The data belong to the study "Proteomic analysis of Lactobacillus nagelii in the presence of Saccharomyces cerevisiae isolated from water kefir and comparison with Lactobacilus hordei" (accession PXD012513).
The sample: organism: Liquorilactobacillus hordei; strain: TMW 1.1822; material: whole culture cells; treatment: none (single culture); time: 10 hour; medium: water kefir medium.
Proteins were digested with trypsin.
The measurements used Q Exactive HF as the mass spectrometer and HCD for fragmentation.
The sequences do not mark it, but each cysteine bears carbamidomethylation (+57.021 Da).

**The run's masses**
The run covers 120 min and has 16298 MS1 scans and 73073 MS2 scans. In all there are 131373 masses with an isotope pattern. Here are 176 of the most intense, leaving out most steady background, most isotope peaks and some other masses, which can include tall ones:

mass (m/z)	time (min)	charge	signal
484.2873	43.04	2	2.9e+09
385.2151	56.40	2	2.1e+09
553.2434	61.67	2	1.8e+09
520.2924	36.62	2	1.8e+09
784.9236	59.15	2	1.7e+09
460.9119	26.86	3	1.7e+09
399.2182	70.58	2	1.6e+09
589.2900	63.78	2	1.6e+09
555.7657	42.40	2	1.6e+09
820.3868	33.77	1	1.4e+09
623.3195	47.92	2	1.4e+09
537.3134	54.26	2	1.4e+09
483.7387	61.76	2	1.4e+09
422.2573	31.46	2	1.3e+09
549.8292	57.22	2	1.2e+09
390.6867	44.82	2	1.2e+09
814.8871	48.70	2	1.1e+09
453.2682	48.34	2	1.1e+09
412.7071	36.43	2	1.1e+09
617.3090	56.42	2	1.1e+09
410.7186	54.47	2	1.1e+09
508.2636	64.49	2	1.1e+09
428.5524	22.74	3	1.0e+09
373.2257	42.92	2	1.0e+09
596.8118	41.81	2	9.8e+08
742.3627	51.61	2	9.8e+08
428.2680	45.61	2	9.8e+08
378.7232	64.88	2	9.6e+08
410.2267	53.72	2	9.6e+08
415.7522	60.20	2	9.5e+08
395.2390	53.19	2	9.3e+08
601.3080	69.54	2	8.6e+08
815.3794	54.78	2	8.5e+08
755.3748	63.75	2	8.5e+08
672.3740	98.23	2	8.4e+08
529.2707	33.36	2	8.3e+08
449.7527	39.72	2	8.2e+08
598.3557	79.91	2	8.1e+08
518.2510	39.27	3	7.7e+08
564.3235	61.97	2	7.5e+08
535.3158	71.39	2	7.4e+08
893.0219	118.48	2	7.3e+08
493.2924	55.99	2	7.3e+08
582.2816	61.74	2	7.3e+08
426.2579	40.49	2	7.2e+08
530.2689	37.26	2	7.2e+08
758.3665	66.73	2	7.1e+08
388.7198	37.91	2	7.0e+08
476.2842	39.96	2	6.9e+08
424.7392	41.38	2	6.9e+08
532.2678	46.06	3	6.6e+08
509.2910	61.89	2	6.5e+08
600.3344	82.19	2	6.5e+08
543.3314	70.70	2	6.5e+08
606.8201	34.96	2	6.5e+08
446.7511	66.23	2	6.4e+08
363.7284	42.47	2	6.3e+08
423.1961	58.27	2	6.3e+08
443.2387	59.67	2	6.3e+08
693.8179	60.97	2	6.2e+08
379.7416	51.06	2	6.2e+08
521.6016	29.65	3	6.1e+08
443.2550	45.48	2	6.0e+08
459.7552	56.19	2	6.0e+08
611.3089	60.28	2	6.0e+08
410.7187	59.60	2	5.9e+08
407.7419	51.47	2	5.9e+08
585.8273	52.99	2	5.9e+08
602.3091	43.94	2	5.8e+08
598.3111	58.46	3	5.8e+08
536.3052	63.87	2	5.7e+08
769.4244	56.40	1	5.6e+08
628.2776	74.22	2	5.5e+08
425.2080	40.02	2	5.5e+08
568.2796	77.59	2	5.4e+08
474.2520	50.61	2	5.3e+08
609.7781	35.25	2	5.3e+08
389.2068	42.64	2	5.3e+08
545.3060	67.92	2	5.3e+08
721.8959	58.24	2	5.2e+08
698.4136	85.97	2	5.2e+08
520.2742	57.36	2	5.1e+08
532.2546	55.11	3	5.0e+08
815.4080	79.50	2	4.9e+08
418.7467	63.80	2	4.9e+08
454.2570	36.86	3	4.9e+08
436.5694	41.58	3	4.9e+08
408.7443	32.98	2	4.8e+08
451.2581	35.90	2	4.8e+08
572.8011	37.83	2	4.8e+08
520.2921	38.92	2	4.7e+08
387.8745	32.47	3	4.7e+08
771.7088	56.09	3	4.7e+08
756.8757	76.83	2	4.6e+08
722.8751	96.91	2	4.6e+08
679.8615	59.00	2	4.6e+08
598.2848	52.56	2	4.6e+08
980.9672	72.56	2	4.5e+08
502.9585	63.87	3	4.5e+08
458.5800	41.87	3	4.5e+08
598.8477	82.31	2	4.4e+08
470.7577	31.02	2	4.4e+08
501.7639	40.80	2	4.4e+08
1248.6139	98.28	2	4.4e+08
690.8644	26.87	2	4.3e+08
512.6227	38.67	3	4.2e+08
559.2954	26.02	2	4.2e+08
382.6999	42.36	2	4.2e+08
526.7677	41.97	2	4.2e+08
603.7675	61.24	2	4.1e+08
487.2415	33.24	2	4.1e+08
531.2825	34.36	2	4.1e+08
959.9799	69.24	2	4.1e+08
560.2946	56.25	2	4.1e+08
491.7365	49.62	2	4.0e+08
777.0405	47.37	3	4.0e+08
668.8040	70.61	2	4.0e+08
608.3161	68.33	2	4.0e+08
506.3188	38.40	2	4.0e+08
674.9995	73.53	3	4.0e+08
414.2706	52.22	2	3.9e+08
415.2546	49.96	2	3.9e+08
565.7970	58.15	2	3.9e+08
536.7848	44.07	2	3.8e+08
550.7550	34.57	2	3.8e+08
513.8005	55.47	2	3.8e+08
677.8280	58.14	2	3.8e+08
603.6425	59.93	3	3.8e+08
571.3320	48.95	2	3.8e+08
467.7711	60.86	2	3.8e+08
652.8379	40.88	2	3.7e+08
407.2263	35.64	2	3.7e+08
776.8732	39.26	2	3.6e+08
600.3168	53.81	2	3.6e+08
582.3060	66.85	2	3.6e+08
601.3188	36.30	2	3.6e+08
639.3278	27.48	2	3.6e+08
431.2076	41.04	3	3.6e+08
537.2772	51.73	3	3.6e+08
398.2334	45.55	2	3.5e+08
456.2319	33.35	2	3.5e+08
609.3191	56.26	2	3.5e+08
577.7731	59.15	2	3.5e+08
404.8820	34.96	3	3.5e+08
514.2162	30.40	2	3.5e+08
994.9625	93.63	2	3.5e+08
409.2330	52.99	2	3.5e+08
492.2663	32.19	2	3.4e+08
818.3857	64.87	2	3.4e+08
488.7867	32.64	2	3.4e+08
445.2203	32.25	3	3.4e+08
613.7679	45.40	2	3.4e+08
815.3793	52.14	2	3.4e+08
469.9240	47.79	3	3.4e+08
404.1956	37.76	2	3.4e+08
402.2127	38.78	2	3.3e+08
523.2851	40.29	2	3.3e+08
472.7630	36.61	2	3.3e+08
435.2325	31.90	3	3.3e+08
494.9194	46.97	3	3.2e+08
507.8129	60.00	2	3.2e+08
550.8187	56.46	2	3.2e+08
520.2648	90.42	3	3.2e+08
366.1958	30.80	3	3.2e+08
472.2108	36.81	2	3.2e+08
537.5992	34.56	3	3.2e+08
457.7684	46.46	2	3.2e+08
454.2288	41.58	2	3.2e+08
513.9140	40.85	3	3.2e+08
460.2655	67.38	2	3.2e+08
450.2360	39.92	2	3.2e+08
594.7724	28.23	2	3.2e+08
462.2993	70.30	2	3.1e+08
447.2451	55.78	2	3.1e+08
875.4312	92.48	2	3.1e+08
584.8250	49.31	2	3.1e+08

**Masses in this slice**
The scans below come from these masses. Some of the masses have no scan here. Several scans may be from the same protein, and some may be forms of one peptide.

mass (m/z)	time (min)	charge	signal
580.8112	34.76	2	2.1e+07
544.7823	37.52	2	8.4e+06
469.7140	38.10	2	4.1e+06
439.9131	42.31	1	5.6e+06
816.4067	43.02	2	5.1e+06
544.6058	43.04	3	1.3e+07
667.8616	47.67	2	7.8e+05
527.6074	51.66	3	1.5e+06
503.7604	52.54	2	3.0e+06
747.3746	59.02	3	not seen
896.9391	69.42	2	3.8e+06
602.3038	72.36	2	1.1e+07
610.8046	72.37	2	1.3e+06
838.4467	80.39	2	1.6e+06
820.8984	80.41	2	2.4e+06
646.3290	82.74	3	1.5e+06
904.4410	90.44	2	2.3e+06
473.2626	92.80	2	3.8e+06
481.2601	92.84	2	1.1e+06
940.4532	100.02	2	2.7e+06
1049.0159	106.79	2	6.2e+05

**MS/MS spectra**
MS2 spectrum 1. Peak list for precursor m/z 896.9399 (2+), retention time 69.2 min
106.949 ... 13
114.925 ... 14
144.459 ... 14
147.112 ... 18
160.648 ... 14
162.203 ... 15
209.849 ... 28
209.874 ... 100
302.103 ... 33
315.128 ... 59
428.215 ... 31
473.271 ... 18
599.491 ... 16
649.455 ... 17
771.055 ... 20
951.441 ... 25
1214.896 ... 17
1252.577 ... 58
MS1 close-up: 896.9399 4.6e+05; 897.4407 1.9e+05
Fragment ions: y1 +K at 147.112 | y5 at 473.271 | y9 at 951.441 | y12 +SDV at 1252.577 | b3 +GEQ at 315.128 | b4 +I at 428.215
Shortlist:
1. GEQILSDVYNSNPSAAK, 0.90

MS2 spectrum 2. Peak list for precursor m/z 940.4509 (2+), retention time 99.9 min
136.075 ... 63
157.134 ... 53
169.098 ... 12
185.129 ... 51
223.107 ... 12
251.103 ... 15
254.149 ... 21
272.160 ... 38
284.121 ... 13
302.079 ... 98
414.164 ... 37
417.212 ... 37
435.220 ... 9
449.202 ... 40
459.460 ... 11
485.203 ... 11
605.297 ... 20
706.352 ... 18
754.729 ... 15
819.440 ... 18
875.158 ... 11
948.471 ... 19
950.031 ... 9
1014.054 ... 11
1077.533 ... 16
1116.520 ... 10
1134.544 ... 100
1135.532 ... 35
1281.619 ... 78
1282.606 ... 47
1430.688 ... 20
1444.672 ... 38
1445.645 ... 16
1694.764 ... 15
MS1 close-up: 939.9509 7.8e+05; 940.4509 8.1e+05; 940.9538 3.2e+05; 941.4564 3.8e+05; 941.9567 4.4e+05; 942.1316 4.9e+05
Fragment ions: y4 at 449.202 | y5 +R at 605.297 | y6 +T at 706.352 | y7 +I at 819.440 | y8 +E at 948.471 | y9 +E at 1077.533 | y10 +G at 1134.544 | y11 +F at 1281.619 | y12 +Y at 1444.672 | y14 +SY at 1694.764 | b2 +AI at 185.129 | b3 +S at 272.160 | b4 +Y at 435.220 | b12 at 1430.688 | y10-H2O at 1116.520 | b3-H2O at 254.149 | b4-H2O at 417.212 | a2 at 157.134 | internal PA at 169.098 | internal SY-CO at 223.107 | internal SY at 251.103 | internal PAD at 284.121 | internal SYY at 414.164 | imm Y at 136.075
Shortlist:
1. AISYYFGEEITRPADF at M+1, 0.99

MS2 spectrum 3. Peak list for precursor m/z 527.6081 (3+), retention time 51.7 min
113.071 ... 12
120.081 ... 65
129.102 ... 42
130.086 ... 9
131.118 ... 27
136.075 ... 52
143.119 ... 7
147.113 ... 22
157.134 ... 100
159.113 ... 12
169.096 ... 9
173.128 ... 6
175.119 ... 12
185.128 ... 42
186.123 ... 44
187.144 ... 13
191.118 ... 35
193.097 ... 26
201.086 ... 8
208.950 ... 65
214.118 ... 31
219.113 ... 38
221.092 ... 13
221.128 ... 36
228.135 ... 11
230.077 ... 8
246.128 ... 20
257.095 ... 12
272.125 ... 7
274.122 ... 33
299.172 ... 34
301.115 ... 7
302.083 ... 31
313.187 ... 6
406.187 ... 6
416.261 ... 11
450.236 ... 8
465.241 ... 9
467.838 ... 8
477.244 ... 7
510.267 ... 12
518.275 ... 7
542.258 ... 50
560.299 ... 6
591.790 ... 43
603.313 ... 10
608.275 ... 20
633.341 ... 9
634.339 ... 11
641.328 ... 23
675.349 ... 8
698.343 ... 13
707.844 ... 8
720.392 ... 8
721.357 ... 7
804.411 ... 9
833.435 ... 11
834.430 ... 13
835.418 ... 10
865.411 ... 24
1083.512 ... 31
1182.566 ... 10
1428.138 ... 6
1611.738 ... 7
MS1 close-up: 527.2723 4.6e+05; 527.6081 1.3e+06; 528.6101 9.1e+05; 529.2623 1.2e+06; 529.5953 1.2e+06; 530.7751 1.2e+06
Fragment ions: y1 +R at 175.119 | y4 +TSF at 510.267 | y9 at 1083.512 | y9 2+ at 542.258 | y10 +V at 1182.566 | y10 2+ at 591.790 | y11 2+ +V at 641.328 | y12 2+ +N at 698.343 | b2 +AL at 185.128 | b3 +N at 299.172 | y7-NH3 at 865.411 | a2 at 157.134 | internal NVV at 313.187 | imm F at 120.081
Shortlist:
1. ALNVVSNDEKTSFR at M+1, 0.90

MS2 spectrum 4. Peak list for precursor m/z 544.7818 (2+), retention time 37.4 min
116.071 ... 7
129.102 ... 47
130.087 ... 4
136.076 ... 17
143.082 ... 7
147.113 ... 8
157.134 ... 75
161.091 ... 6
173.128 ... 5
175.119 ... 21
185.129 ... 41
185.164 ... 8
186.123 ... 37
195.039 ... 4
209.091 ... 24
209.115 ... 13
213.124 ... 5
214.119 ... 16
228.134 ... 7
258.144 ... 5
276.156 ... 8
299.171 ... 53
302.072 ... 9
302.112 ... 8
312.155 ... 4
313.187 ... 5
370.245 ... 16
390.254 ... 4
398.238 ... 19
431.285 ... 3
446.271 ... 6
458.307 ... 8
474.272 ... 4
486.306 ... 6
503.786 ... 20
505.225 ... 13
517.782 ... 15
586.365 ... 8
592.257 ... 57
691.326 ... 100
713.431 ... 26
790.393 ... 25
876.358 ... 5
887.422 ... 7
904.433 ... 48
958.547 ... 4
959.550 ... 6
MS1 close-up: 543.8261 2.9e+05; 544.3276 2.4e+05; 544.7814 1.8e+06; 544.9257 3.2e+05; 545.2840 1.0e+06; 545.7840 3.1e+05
Fragment ions: y1 +K at 147.113 | y2 +E at 276.156 | y4 +ND at 505.225 | y5 +S at 592.257 | y6 +V at 691.326 | y7 +V at 790.393 | y8 +N at 904.433 | b2 +AL at 185.129 | b3 +N at 299.171 | b4 +V at 398.238 | y1-H2O at 129.102 | y1-NH3 at 130.087 | y2-H2O at 258.144 | a2 at 157.134 | a4 at 370.245 | internal NV-CO at 186.123 | internal NV at 214.119 | internal LN at 228.134 | internal NVV at 313.187
Shortlist:
1. ALNVVSNDEK, 0.99

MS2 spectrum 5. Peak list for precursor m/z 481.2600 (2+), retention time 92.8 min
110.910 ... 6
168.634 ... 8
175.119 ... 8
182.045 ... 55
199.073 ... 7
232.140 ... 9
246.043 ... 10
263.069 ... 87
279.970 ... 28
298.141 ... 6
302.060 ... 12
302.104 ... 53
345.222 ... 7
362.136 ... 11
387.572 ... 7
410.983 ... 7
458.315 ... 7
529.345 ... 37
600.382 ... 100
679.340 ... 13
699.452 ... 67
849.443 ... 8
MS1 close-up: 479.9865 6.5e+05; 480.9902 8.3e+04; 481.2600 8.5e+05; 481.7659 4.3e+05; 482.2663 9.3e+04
Fragment ions: y1 +R at 175.119 | y2 +G at 232.140 | y3 +L at 345.222 | y5 +AI at 529.345 | y6 +A at 600.382 | y7 +V at 699.452 | b2 +DM(+15.99) at 263.069 | b3 +V at 362.136 | b2-CH4SO at 199.073 | b3-CH4SO at 298.141
Shortlist:
1. DM(+15.99)VAAILGR, 0.99

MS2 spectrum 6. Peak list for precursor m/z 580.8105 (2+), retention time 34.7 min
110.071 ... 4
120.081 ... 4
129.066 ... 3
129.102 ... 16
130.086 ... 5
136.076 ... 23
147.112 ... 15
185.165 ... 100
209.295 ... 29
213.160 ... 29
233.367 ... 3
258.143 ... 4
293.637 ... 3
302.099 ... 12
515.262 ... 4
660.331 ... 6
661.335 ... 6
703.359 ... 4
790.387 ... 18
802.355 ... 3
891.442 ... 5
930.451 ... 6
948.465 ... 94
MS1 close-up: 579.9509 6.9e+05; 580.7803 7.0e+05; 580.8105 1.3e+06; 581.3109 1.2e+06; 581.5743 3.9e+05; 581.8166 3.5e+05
Fragment ions: y1 +K at 147.112 | y6 at 703.359 | y7 +S at 790.387 | y8 +T at 891.442 | y9 +G at 948.465 | b2 +LV at 213.160 | y1-H2O at 129.102 | y1-NH3 at 130.086 | y2-H2O at 258.143 | y9-H2O at 930.451 | y10-H2O 2+ at 515.262 | a2 at 185.165
Shortlist:
1. LVGTSQAEVEK, 0.99

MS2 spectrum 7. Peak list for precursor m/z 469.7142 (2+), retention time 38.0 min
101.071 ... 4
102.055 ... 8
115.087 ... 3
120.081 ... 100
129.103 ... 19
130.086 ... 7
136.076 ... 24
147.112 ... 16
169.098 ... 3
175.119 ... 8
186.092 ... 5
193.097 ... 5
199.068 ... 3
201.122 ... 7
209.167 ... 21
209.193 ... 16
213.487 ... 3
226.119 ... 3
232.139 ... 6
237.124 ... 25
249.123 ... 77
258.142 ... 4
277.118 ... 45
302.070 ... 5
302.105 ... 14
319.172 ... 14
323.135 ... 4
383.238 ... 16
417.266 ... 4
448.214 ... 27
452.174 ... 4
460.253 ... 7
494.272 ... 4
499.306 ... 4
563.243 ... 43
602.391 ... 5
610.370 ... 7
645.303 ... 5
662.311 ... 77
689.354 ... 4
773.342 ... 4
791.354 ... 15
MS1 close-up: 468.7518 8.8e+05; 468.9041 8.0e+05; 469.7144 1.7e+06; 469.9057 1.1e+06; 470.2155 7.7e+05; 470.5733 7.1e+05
Fragment ions: y1 +R at 175.119 | y2 +G at 232.139 | y3 +S at 319.172 | y4 +E at 448.214 | y5 +D at 563.243 | y6 +V at 662.311 | y7 +E at 791.354 | b2 +FE at 277.118 | y7-H2O at 773.342 | a2 at 249.123 | imm E at 102.055 | imm F at 120.081
Shortlist:
1. FEVDESGR, 0.99

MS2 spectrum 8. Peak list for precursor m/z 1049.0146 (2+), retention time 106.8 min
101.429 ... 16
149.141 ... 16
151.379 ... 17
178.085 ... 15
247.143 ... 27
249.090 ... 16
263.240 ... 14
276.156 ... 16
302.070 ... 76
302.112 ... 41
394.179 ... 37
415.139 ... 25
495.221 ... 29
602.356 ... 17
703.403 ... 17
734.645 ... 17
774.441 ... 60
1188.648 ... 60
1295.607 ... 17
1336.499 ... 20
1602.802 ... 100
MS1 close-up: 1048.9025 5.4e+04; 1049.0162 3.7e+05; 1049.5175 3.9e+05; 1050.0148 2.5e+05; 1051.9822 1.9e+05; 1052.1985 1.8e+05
Fragment ions: y2 +EK at 276.156 | y5 +NLV at 602.356 | y6 +T at 703.403 | y7 +A at 774.441 | y11 at 1188.648 | y15 at 1602.802 | b2 +VF at 247.143 | b3 +M(+15.99) at 394.179 | b4 +T at 495.221 | internal M(+15.99)T at 249.090
Shortlist:
1. VFM(+15.99)TPSDDPFAVATNLVEK, 0.90

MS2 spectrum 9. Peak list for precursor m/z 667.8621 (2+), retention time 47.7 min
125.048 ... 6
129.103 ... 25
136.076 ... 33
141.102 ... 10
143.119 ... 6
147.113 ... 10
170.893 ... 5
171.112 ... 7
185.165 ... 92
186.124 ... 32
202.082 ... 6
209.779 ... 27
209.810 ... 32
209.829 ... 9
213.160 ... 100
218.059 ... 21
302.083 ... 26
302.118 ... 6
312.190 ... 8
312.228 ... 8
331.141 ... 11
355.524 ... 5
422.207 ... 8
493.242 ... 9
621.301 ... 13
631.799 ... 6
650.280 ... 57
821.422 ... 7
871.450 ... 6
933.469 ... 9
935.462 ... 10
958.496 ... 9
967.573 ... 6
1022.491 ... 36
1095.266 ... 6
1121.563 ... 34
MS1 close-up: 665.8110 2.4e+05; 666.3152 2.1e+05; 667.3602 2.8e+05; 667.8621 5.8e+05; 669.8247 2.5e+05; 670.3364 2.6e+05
Fragment ions: y1 +K at 147.113 | y3 +M(+15.99)Q at 422.207 | y4 +A at 493.242 | y5 +Q at 621.301 | y7 +SL at 821.422 | y8 +N at 935.462 | y9 +S at 1022.491 | y10 +V at 1121.563 | b2 +LV at 213.160 | b3 +V at 312.228 | y1-H2O at 129.103 | y9-CH4SO at 958.496 | a2 at 185.165 | internal SN at 202.082
Shortlist:
1. LVVSNSLQAM(+15.99)QK at M+1, 0.99

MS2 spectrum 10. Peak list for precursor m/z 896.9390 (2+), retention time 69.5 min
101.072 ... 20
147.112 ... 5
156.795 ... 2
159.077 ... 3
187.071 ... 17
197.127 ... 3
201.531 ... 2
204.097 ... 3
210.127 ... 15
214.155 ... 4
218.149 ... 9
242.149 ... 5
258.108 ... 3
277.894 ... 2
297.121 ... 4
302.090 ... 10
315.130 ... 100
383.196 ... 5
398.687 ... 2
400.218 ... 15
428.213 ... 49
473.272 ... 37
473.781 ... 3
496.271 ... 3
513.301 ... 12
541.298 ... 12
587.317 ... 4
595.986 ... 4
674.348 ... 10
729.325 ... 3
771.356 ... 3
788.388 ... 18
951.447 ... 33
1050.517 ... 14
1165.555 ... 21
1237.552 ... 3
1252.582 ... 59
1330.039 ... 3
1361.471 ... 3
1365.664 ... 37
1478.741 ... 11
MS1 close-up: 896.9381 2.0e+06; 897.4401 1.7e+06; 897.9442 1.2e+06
The same precursor as scan 1 and at about the same time. Recurring here: scan 1's b3, b4, y1, y5, y9 and y12.
Fragment ions: y1 +K at 147.112 | y2 +A at 218.149 | y5 +PSA at 473.272 | y6 +N at 587.317 | y7 +S at 674.348 | y8 +N at 788.388 | y9 +Y at 951.447 | y10 +V at 1050.517 | y11 +D at 1165.555 | y12 +S at 1252.582 | y13 +L at 1365.664 | y14 +I at 1478.741 | b2 +GE at 187.071 | b3 +Q at 315.130 | b4 +I at 428.213 | b5 +L at 541.298 | y8-NH3 at 771.356 | b3-H2O at 297.121 | a2 at 159.077 | a4 at 400.218 | a5 at 513.301 | internal QI-CO at 214.155 | internal QI at 242.149 | internal EQ at 258.108 | imm Q at 101.072
Shortlist:
1. GEQILSDVYNSNPSAAK, 0.99

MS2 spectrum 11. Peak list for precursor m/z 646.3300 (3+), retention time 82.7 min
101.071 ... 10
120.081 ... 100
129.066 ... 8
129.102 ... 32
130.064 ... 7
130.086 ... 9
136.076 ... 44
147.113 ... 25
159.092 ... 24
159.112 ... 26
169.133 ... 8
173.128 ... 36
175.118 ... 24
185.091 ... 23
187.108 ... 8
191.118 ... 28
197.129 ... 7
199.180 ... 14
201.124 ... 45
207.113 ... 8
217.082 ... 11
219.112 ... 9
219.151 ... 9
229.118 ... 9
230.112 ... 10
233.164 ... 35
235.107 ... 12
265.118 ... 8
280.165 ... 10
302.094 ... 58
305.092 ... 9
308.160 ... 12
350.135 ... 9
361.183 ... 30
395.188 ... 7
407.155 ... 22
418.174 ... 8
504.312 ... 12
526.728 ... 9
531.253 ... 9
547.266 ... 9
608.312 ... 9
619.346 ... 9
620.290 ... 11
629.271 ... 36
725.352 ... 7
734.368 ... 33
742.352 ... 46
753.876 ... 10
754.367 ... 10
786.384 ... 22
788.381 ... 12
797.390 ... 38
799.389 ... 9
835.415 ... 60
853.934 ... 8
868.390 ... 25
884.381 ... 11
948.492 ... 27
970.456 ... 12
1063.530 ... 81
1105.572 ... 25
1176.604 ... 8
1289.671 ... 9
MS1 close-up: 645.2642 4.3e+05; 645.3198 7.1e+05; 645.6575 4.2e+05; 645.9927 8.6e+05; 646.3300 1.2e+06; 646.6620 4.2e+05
Fragment ions: y1 +K at 147.113 | y5 at 504.312 | y6 +D at 619.346 | y7 +D at 734.368 | y8 +T at 835.415 | y9 +L at 948.492 | y10 +D at 1063.530 | y11 +I at 1176.604 | y12 +L at 1289.671 | y13 2+ +C at 725.352 | y14 2+ +G at 753.876 | y15 2+ +S at 797.390 | y16 2+ +L at 853.934 | b2 +QT at 230.112 | y1-H2O at 129.102 | y1-NH3 at 130.086 | y15-H2O 2+ at 788.381 | b6-H2O at 629.271 | b7-H2O at 742.352 | b9-H2O at 970.456 | a1 at 101.071 | internal SGC at 305.092 | internal LSGC at 418.174
Shortlist:
1. QTLSGCLIDLTDDGTAKK at M+1, 0.99

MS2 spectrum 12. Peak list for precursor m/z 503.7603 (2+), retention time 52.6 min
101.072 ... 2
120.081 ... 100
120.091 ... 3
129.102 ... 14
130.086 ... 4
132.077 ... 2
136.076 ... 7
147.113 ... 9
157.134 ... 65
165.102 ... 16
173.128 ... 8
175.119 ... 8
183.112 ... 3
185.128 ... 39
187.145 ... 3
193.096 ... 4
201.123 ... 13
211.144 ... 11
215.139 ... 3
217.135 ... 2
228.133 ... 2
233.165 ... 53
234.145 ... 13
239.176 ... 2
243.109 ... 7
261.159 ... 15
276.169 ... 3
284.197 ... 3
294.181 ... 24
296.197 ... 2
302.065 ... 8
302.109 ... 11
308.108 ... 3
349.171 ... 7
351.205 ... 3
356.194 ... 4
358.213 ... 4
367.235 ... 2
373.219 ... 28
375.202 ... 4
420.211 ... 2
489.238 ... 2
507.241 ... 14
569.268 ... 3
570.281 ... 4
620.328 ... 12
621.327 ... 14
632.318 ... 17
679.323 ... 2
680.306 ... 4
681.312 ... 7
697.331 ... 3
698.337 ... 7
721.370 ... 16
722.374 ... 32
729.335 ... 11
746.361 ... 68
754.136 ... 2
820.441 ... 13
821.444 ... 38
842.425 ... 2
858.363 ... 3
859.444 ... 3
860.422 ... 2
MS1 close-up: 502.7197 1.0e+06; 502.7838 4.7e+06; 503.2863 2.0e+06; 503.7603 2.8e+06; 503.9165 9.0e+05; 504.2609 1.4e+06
Fragment ions: y1 +R at 175.119 | y2 +T at 276.169 | y3 +P at 373.219 | y5 +QM at 632.318 | y6 +N at 746.361 | y7 +L at 859.444 | b2 +FL at 261.159 | b3 +N at 375.202 | y3-NH3 at 356.194 | y6-NH3 at 729.335 | y7-NH3 at 842.425 | a2 at 233.165 | imm Q at 101.072 | imm F at 120.081
Shortlist:
1. FLNQMPTR, 0.98
Probably co-isolated: AIVTLSADSK/2 at m/z 502.78, with y1 at 147.113 | b2 at 185.128 | y2 at 234.145 | b3 at 284.197 | y3 at 349.171 | y4 at 420.211 | y5 at 507.241 | y6 at 620.328 | y7 at 721.370 | y8 at 820.441

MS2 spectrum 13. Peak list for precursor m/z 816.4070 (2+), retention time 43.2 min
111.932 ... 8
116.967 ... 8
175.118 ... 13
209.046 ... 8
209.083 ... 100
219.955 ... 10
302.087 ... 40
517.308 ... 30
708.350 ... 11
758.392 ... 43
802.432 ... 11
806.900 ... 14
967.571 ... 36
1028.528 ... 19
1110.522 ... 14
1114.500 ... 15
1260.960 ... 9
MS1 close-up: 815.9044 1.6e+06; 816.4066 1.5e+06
Fragment ions: y1 +R at 175.118 | y5 at 517.308 | y8 +GVE at 802.432 | y10 +PE at 1028.528 | y14 2+ at 758.392 | b10 at 1114.500 | precursor-H2O 2+ at 806.900
Shortlist:
1. DTTERPEGVEAGTLR at M+1, 0.90

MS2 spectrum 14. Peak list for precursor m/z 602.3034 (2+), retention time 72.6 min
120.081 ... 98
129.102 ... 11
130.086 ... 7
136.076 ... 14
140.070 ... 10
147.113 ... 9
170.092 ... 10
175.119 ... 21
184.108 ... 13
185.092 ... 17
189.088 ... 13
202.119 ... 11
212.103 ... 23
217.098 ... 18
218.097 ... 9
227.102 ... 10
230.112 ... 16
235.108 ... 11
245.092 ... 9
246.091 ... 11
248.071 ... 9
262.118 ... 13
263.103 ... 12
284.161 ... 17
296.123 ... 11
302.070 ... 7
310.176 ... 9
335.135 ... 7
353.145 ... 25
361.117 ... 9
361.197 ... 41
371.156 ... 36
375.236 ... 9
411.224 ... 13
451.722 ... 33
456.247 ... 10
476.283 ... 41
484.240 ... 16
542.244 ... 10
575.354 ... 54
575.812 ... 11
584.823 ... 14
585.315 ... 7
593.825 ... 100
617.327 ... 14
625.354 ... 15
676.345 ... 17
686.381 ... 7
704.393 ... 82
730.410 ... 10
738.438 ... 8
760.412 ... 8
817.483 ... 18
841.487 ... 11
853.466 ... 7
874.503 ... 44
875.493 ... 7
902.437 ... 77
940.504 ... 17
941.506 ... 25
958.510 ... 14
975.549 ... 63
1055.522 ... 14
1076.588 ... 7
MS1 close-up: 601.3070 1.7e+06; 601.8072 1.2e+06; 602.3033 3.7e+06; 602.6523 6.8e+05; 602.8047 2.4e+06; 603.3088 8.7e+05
Fragment ions: y1 +K at 147.113 | y5 at 617.327 | y6 +L at 730.410 | y8 +DL at 958.510 | b2 +NM at 246.091 | b3 +D at 361.117 | y1-H2O at 129.102 | y1-NH3 at 130.086 | y8-H2O at 940.504 | a2 at 218.097
Shortlist:
1. NMDLLLNNEK, 0.90
Probably co-isolated: FNSDITLTYK/2 at m/z 601.31, with b2 at 262.118 | y2 at 310.176 | y3 at 411.224 | y5 at 625.354 | y6 at 738.438 | y7 at 853.466

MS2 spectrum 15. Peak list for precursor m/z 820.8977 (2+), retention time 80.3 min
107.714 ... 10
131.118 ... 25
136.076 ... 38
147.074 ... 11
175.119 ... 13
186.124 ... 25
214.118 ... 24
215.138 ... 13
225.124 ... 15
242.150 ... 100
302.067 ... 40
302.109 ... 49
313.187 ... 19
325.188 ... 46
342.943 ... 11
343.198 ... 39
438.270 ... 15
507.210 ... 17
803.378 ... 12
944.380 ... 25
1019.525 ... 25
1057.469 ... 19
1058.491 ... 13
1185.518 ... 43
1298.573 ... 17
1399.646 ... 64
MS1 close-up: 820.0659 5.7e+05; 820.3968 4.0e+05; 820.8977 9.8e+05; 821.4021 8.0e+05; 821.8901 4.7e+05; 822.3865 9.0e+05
Fragment ions: y4 at 507.210 | y8 at 944.380 | y9 +I at 1057.469 | y10 +Q at 1185.518 | y12 +TI at 1399.646 | b2 +IQ at 242.150 | b3 +T at 343.198 | b2-NH3 at 225.124 | b3-H2O at 325.188 | b4-H2O at 438.270 | internal TI at 215.138
Shortlist:
1. IQTIQINADHPFED, 0.90

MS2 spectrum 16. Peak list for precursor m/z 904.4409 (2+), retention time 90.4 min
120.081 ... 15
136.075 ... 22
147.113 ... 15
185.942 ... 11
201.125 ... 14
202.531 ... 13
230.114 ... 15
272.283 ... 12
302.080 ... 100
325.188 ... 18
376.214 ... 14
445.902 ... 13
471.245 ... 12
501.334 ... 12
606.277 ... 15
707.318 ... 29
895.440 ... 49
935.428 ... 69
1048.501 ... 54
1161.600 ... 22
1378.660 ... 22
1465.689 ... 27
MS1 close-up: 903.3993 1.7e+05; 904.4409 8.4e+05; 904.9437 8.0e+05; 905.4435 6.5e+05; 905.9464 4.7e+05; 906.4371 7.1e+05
Fragment ions: y1 +K at 147.113 | y4 +GTA at 376.214 | y6 +DD at 606.277 | y7 +T at 707.318 | y9 +DL at 935.428 | y10 +I at 1048.501 | y11 +L at 1161.600 | y13 +GC at 1378.660 | y14 +S at 1465.689 | b2 +QT at 230.114 | y2-NH3 at 201.125 | b3-H2O at 325.188 | precursor-H2O 2+ at 895.440
Shortlist:
1. QTLSGCLIDLTDDGTAK, 0.99

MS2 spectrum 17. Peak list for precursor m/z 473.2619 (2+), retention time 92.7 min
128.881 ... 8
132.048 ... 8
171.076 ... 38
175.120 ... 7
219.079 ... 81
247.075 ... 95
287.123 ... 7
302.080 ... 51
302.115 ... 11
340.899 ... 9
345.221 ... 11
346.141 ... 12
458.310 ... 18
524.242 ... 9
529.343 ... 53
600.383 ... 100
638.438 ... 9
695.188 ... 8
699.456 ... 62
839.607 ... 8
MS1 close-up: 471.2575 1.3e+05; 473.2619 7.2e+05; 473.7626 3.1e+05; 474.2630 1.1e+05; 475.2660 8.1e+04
Compared with scan 5, the neutral mass is about 16.00 Da lighter. Recurring here: scan 5's y1, y3, y5, y6 and y7. Moved by the same mass: that scan's b2 to 247.075, b3 to 346.141.
Fragment ions: y1 +R at 175.120 | y3 +LG at 345.221 | y4 +I at 458.310 | y5 +A at 529.343 | y6 +A at 600.383 | y7 +V at 699.456 | b2 +DM at 247.075 | b3 +V at 346.141 | a2 at 219.079
Shortlist:
1. DMVAAILGR, 0.99

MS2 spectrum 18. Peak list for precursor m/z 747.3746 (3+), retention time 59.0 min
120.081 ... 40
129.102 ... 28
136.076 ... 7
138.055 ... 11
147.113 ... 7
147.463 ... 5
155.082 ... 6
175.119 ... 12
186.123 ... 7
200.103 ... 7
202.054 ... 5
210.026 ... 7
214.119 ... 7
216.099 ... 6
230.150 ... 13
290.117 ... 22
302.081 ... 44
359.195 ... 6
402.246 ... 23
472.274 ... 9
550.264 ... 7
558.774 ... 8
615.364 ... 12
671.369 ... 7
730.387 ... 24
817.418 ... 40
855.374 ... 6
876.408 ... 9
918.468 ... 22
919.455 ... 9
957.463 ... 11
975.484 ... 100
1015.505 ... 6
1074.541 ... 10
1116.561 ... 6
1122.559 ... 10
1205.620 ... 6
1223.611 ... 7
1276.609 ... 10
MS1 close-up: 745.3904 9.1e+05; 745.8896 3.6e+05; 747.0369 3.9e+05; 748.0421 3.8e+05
Fragment ions: y1 +R at 175.119 | y3 +NL at 402.246 | y5 +NV at 615.364 | y6 +D at 730.387 | y7 +S at 817.418 | y8 +T at 918.468 | y9 +G at 975.484 | y10 +F at 1122.559 | y11 +T at 1223.611 | b2 +TK at 230.150 | b3 +E at 359.195 | b4 +I at 472.274 | b6 +AQ at 671.369 | b9 +ETN at 1015.505 | b10 +T at 1116.561 | b10 2+ at 558.774 | y9-H2O at 957.463 | b10-NH3 2+ at 550.264 | internal NV-CO at 186.123 | internal AQ at 200.103 | internal NV at 214.119 | internal TN at 216.099 | imm F at 120.081
Shortlist:
1. TKEIAQETNTFGTSDNVNLR at M+2, 0.99

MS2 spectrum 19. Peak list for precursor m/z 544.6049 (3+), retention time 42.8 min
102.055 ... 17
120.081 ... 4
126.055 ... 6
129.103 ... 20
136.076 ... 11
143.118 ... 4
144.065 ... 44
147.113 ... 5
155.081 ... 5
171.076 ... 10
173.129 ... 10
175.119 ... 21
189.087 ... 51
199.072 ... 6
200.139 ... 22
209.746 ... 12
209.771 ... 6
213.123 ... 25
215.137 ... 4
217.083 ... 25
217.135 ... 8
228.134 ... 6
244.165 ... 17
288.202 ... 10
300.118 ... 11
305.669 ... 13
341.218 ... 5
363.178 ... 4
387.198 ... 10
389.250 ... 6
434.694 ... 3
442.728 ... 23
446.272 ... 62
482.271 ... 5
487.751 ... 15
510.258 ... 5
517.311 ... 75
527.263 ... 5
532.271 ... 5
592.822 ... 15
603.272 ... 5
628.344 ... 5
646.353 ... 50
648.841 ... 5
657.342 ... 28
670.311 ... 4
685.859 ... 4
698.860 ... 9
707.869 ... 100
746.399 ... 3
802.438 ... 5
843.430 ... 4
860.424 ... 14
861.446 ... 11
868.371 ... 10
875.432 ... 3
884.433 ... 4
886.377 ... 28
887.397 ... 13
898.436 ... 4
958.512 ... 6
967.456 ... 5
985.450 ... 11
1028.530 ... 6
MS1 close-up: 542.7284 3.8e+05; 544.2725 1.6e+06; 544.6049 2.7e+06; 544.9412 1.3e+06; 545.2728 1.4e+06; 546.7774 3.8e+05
Fragment ions: y1 +R at 175.119 | y2 +L at 288.202 | y3 +T at 389.250 | y4 +G at 446.272 | y5 +A at 517.311 | y6 +E at 646.353 | y8 +GV at 802.438 | y10 +PE at 1028.530 | y11 2+ +R at 592.822 | y12 2+ +E at 657.342 | y13 2+ +T at 707.869 | b2 +DT at 217.083 | b5 +TER at 603.272 | b8 +PEG at 886.377 | b9 +V at 985.450 | y6-H2O at 628.344 | y12-NH3 2+ at 648.841 | y13-H2O 2+ at 698.860 | b2-H2O at 199.072 | b3-H2O at 300.118 | b8-H2O at 868.371 | b8-H2O 2+ at 434.694 | b9-H2O at 967.456 | a2 at 189.087 | internal TL at 215.137 | internal TER at 387.198 | imm E at 102.055
Shortlist:
1. DTTERPEGVEAGTLR at M+1, 0.99

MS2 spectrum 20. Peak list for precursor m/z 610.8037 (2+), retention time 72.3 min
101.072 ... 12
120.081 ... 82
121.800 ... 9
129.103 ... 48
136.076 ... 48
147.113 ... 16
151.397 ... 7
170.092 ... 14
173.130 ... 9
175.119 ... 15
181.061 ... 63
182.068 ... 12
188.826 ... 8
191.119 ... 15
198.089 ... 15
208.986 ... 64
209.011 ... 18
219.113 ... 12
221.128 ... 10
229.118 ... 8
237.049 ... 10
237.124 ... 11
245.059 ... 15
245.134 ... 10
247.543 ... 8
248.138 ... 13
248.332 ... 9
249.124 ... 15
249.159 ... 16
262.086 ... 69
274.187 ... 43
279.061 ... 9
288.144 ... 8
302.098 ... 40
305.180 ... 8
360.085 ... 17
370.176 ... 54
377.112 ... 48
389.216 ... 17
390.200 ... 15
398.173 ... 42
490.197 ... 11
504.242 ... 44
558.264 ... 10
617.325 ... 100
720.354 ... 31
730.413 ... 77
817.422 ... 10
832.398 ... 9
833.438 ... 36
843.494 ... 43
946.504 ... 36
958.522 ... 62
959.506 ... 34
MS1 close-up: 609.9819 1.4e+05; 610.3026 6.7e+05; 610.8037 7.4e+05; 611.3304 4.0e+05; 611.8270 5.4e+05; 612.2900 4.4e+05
Fragment ions: y1 +K at 147.113 | y3 +NE at 390.200 | y4 +N at 504.242 | y5 +L at 617.325 | y6 +L at 730.413 | y7 +L at 843.494 | y8 +D at 958.522 | b2 +NM(+15.99) at 262.086 | b3 +D at 377.112 | b4 +L at 490.197 | y1-H2O at 129.103 | b2-CH4SO at 198.089 | b2-NH3 at 245.059 | b3-NH3 at 360.085
Shortlist:
1. NM(+15.99)DLLLNNEK at M+1, 0.99

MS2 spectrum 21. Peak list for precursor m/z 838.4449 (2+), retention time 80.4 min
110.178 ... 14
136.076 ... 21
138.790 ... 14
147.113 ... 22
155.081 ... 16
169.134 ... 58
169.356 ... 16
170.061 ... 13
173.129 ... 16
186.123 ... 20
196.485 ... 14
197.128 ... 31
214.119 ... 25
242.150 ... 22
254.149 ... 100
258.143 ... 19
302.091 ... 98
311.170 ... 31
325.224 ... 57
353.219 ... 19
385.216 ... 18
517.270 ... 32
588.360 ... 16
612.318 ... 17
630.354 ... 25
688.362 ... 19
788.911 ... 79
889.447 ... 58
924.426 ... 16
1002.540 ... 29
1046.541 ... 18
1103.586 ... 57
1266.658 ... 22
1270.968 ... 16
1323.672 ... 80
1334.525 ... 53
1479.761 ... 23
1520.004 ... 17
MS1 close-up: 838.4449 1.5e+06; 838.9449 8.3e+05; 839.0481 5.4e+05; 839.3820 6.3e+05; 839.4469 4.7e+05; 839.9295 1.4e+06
Fragment ions: y1 +K at 147.113 | y4 +NQQ at 517.270 | y5 +I at 630.354 | y7 +MQ at 889.447 | y8 +I at 1002.540 | y9 +T at 1103.586 | y10 +Y at 1266.658 | y11 +G at 1323.672 | y13 +GV at 1479.761 | y14 2+ +P at 788.911 | b2 +VP at 197.128 | b3 +G at 254.149 | b4 +V at 353.219 | b10 at 1046.541 | y2-NH3 at 258.143 | y3-H2O at 385.216 | a2 at 169.134 | a4 at 325.224 | internal PG at 155.081 | internal GVG at 214.119 | internal QI at 242.150 | internal PGVG at 311.170 | imm Y at 136.076
Shortlist:
1. VPGVGYTIMQINQQK, 0.99

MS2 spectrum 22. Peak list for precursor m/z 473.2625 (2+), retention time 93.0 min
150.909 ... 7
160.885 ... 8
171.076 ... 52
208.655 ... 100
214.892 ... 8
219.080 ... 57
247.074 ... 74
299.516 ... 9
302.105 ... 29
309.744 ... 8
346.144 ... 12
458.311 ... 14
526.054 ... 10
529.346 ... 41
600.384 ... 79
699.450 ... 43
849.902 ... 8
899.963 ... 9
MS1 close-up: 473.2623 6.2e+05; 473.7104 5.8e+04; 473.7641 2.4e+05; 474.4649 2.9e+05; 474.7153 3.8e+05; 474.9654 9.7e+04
The same precursor as scan 17 and at about the same time. The peaks in common include that scan's b2, b3, y4, y5, y6 and y7.
Fragment ions: y4 at 458.311 | y5 +A at 529.346 | y6 +A at 600.384 | y7 +V at 699.450 | b2 +DM at 247.074 | b3 +V at 346.144 | a2 at 219.080
Shortlist:
1. DMVAAILGR, 0.99

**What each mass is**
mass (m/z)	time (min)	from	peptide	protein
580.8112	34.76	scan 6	LVGTSQAEVEK	UDP-N-acetylglucosamine 2-epimerase (non-hydrolyzing) (A0A3Q8CLA5)
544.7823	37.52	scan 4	ALNVVSNDEK	murF
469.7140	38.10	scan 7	FEVDESGR	Metallophosphoesterase (A0A3S6QSS3)
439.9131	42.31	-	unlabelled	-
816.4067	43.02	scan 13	DTTERPEGVEAGTLR at M+1	UDP-N-acetylglucosamine 2-epimerase (non-hydrolyzing) (A0A3Q8CLA5)
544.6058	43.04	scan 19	DTTERPEGVEAGTLR at M+1	UDP-N-acetylglucosamine 2-epimerase (non-hydrolyzing) (A0A3Q8CLA5)
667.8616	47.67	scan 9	LVVSNSLQAM(+15.99)QK at M+1	murF
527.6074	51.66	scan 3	ALNVVSNDEKTSFR at M+1	murF
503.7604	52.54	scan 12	FLNQMPTR	Metallophosphoesterase (A0A3S6QSS3)
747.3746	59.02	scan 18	TKEIAQETNTFGTSDNVNLR at M+2	murF
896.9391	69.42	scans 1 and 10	GEQILSDVYNSNPSAAK	murF
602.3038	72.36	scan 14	NMDLLLNNEK	UDP-N-acetylglucosamine 2-epimerase (non-hydrolyzing) (A0A3Q8CLA5)
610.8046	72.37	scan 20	NM(+15.99)DLLLNNEK at M+1	UDP-N-acetylglucosamine 2-epimerase (non-hydrolyzing) (A0A3Q8CLA5)
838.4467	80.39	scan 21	VPGVGYTIMQINQQK	Metallophosphoesterase (A0A3S6QSS3)
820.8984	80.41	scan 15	IQTIQINADHPFED	Metallophosphoesterase (A0A3S6QSS3)
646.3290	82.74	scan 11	QTLSGCLIDLTDDGTAKK at M+1	Metallophosphoesterase (A0A3S6QSS3)
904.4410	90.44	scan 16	QTLSGCLIDLTDDGTAK	Metallophosphoesterase (A0A3S6QSS3)
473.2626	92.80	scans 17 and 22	DMVAAILGR	murF
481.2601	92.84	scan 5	DM(+15.99)VAAILGR	murF
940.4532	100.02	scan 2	AISYYFGEEITRPADF at M+1	UDP-N-acetylglucosamine 2-epimerase (non-hydrolyzing) (A0A3Q8CLA5)
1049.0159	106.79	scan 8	VFM(+15.99)TPSDDPFAVATNLVEK	Metallophosphoesterase (A0A3S6QSS3)

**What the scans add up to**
- Scans 1, 3, 4, 5, 9, 10, 17, 18 and 22: 6 peptides of UDP-N-acetylmuramoyl-tripeptide--D-alanyl-D-alanine ligase (murF, A0A3S6QSD3, Liquorilactobacillus hordei). These scans cover residues 81-92, 119-127, 231-264 and 325-341 of its 455 residues.
- Scans 2, 6, 13, 14, 19 and 20: 4 peptides of UDP-N-acetylglucosamine 2-epimerase (non-hydrolyzing) (BSQ49_02200, A0A3Q8CLA5, Liquorilactobacillus hordei). These scans cover residues 305-340 and 364-379 of its 379 residues.
- Scans 7, 8, 11, 12, 15, 16 and 21: 7 peptides of Metallophosphoesterase (BSQ49_03545, A0A3S6QSS3, Liquorilactobacillus hordei). These scans cover residues 96-110, 120-138 and 218-265 of its 265 residues.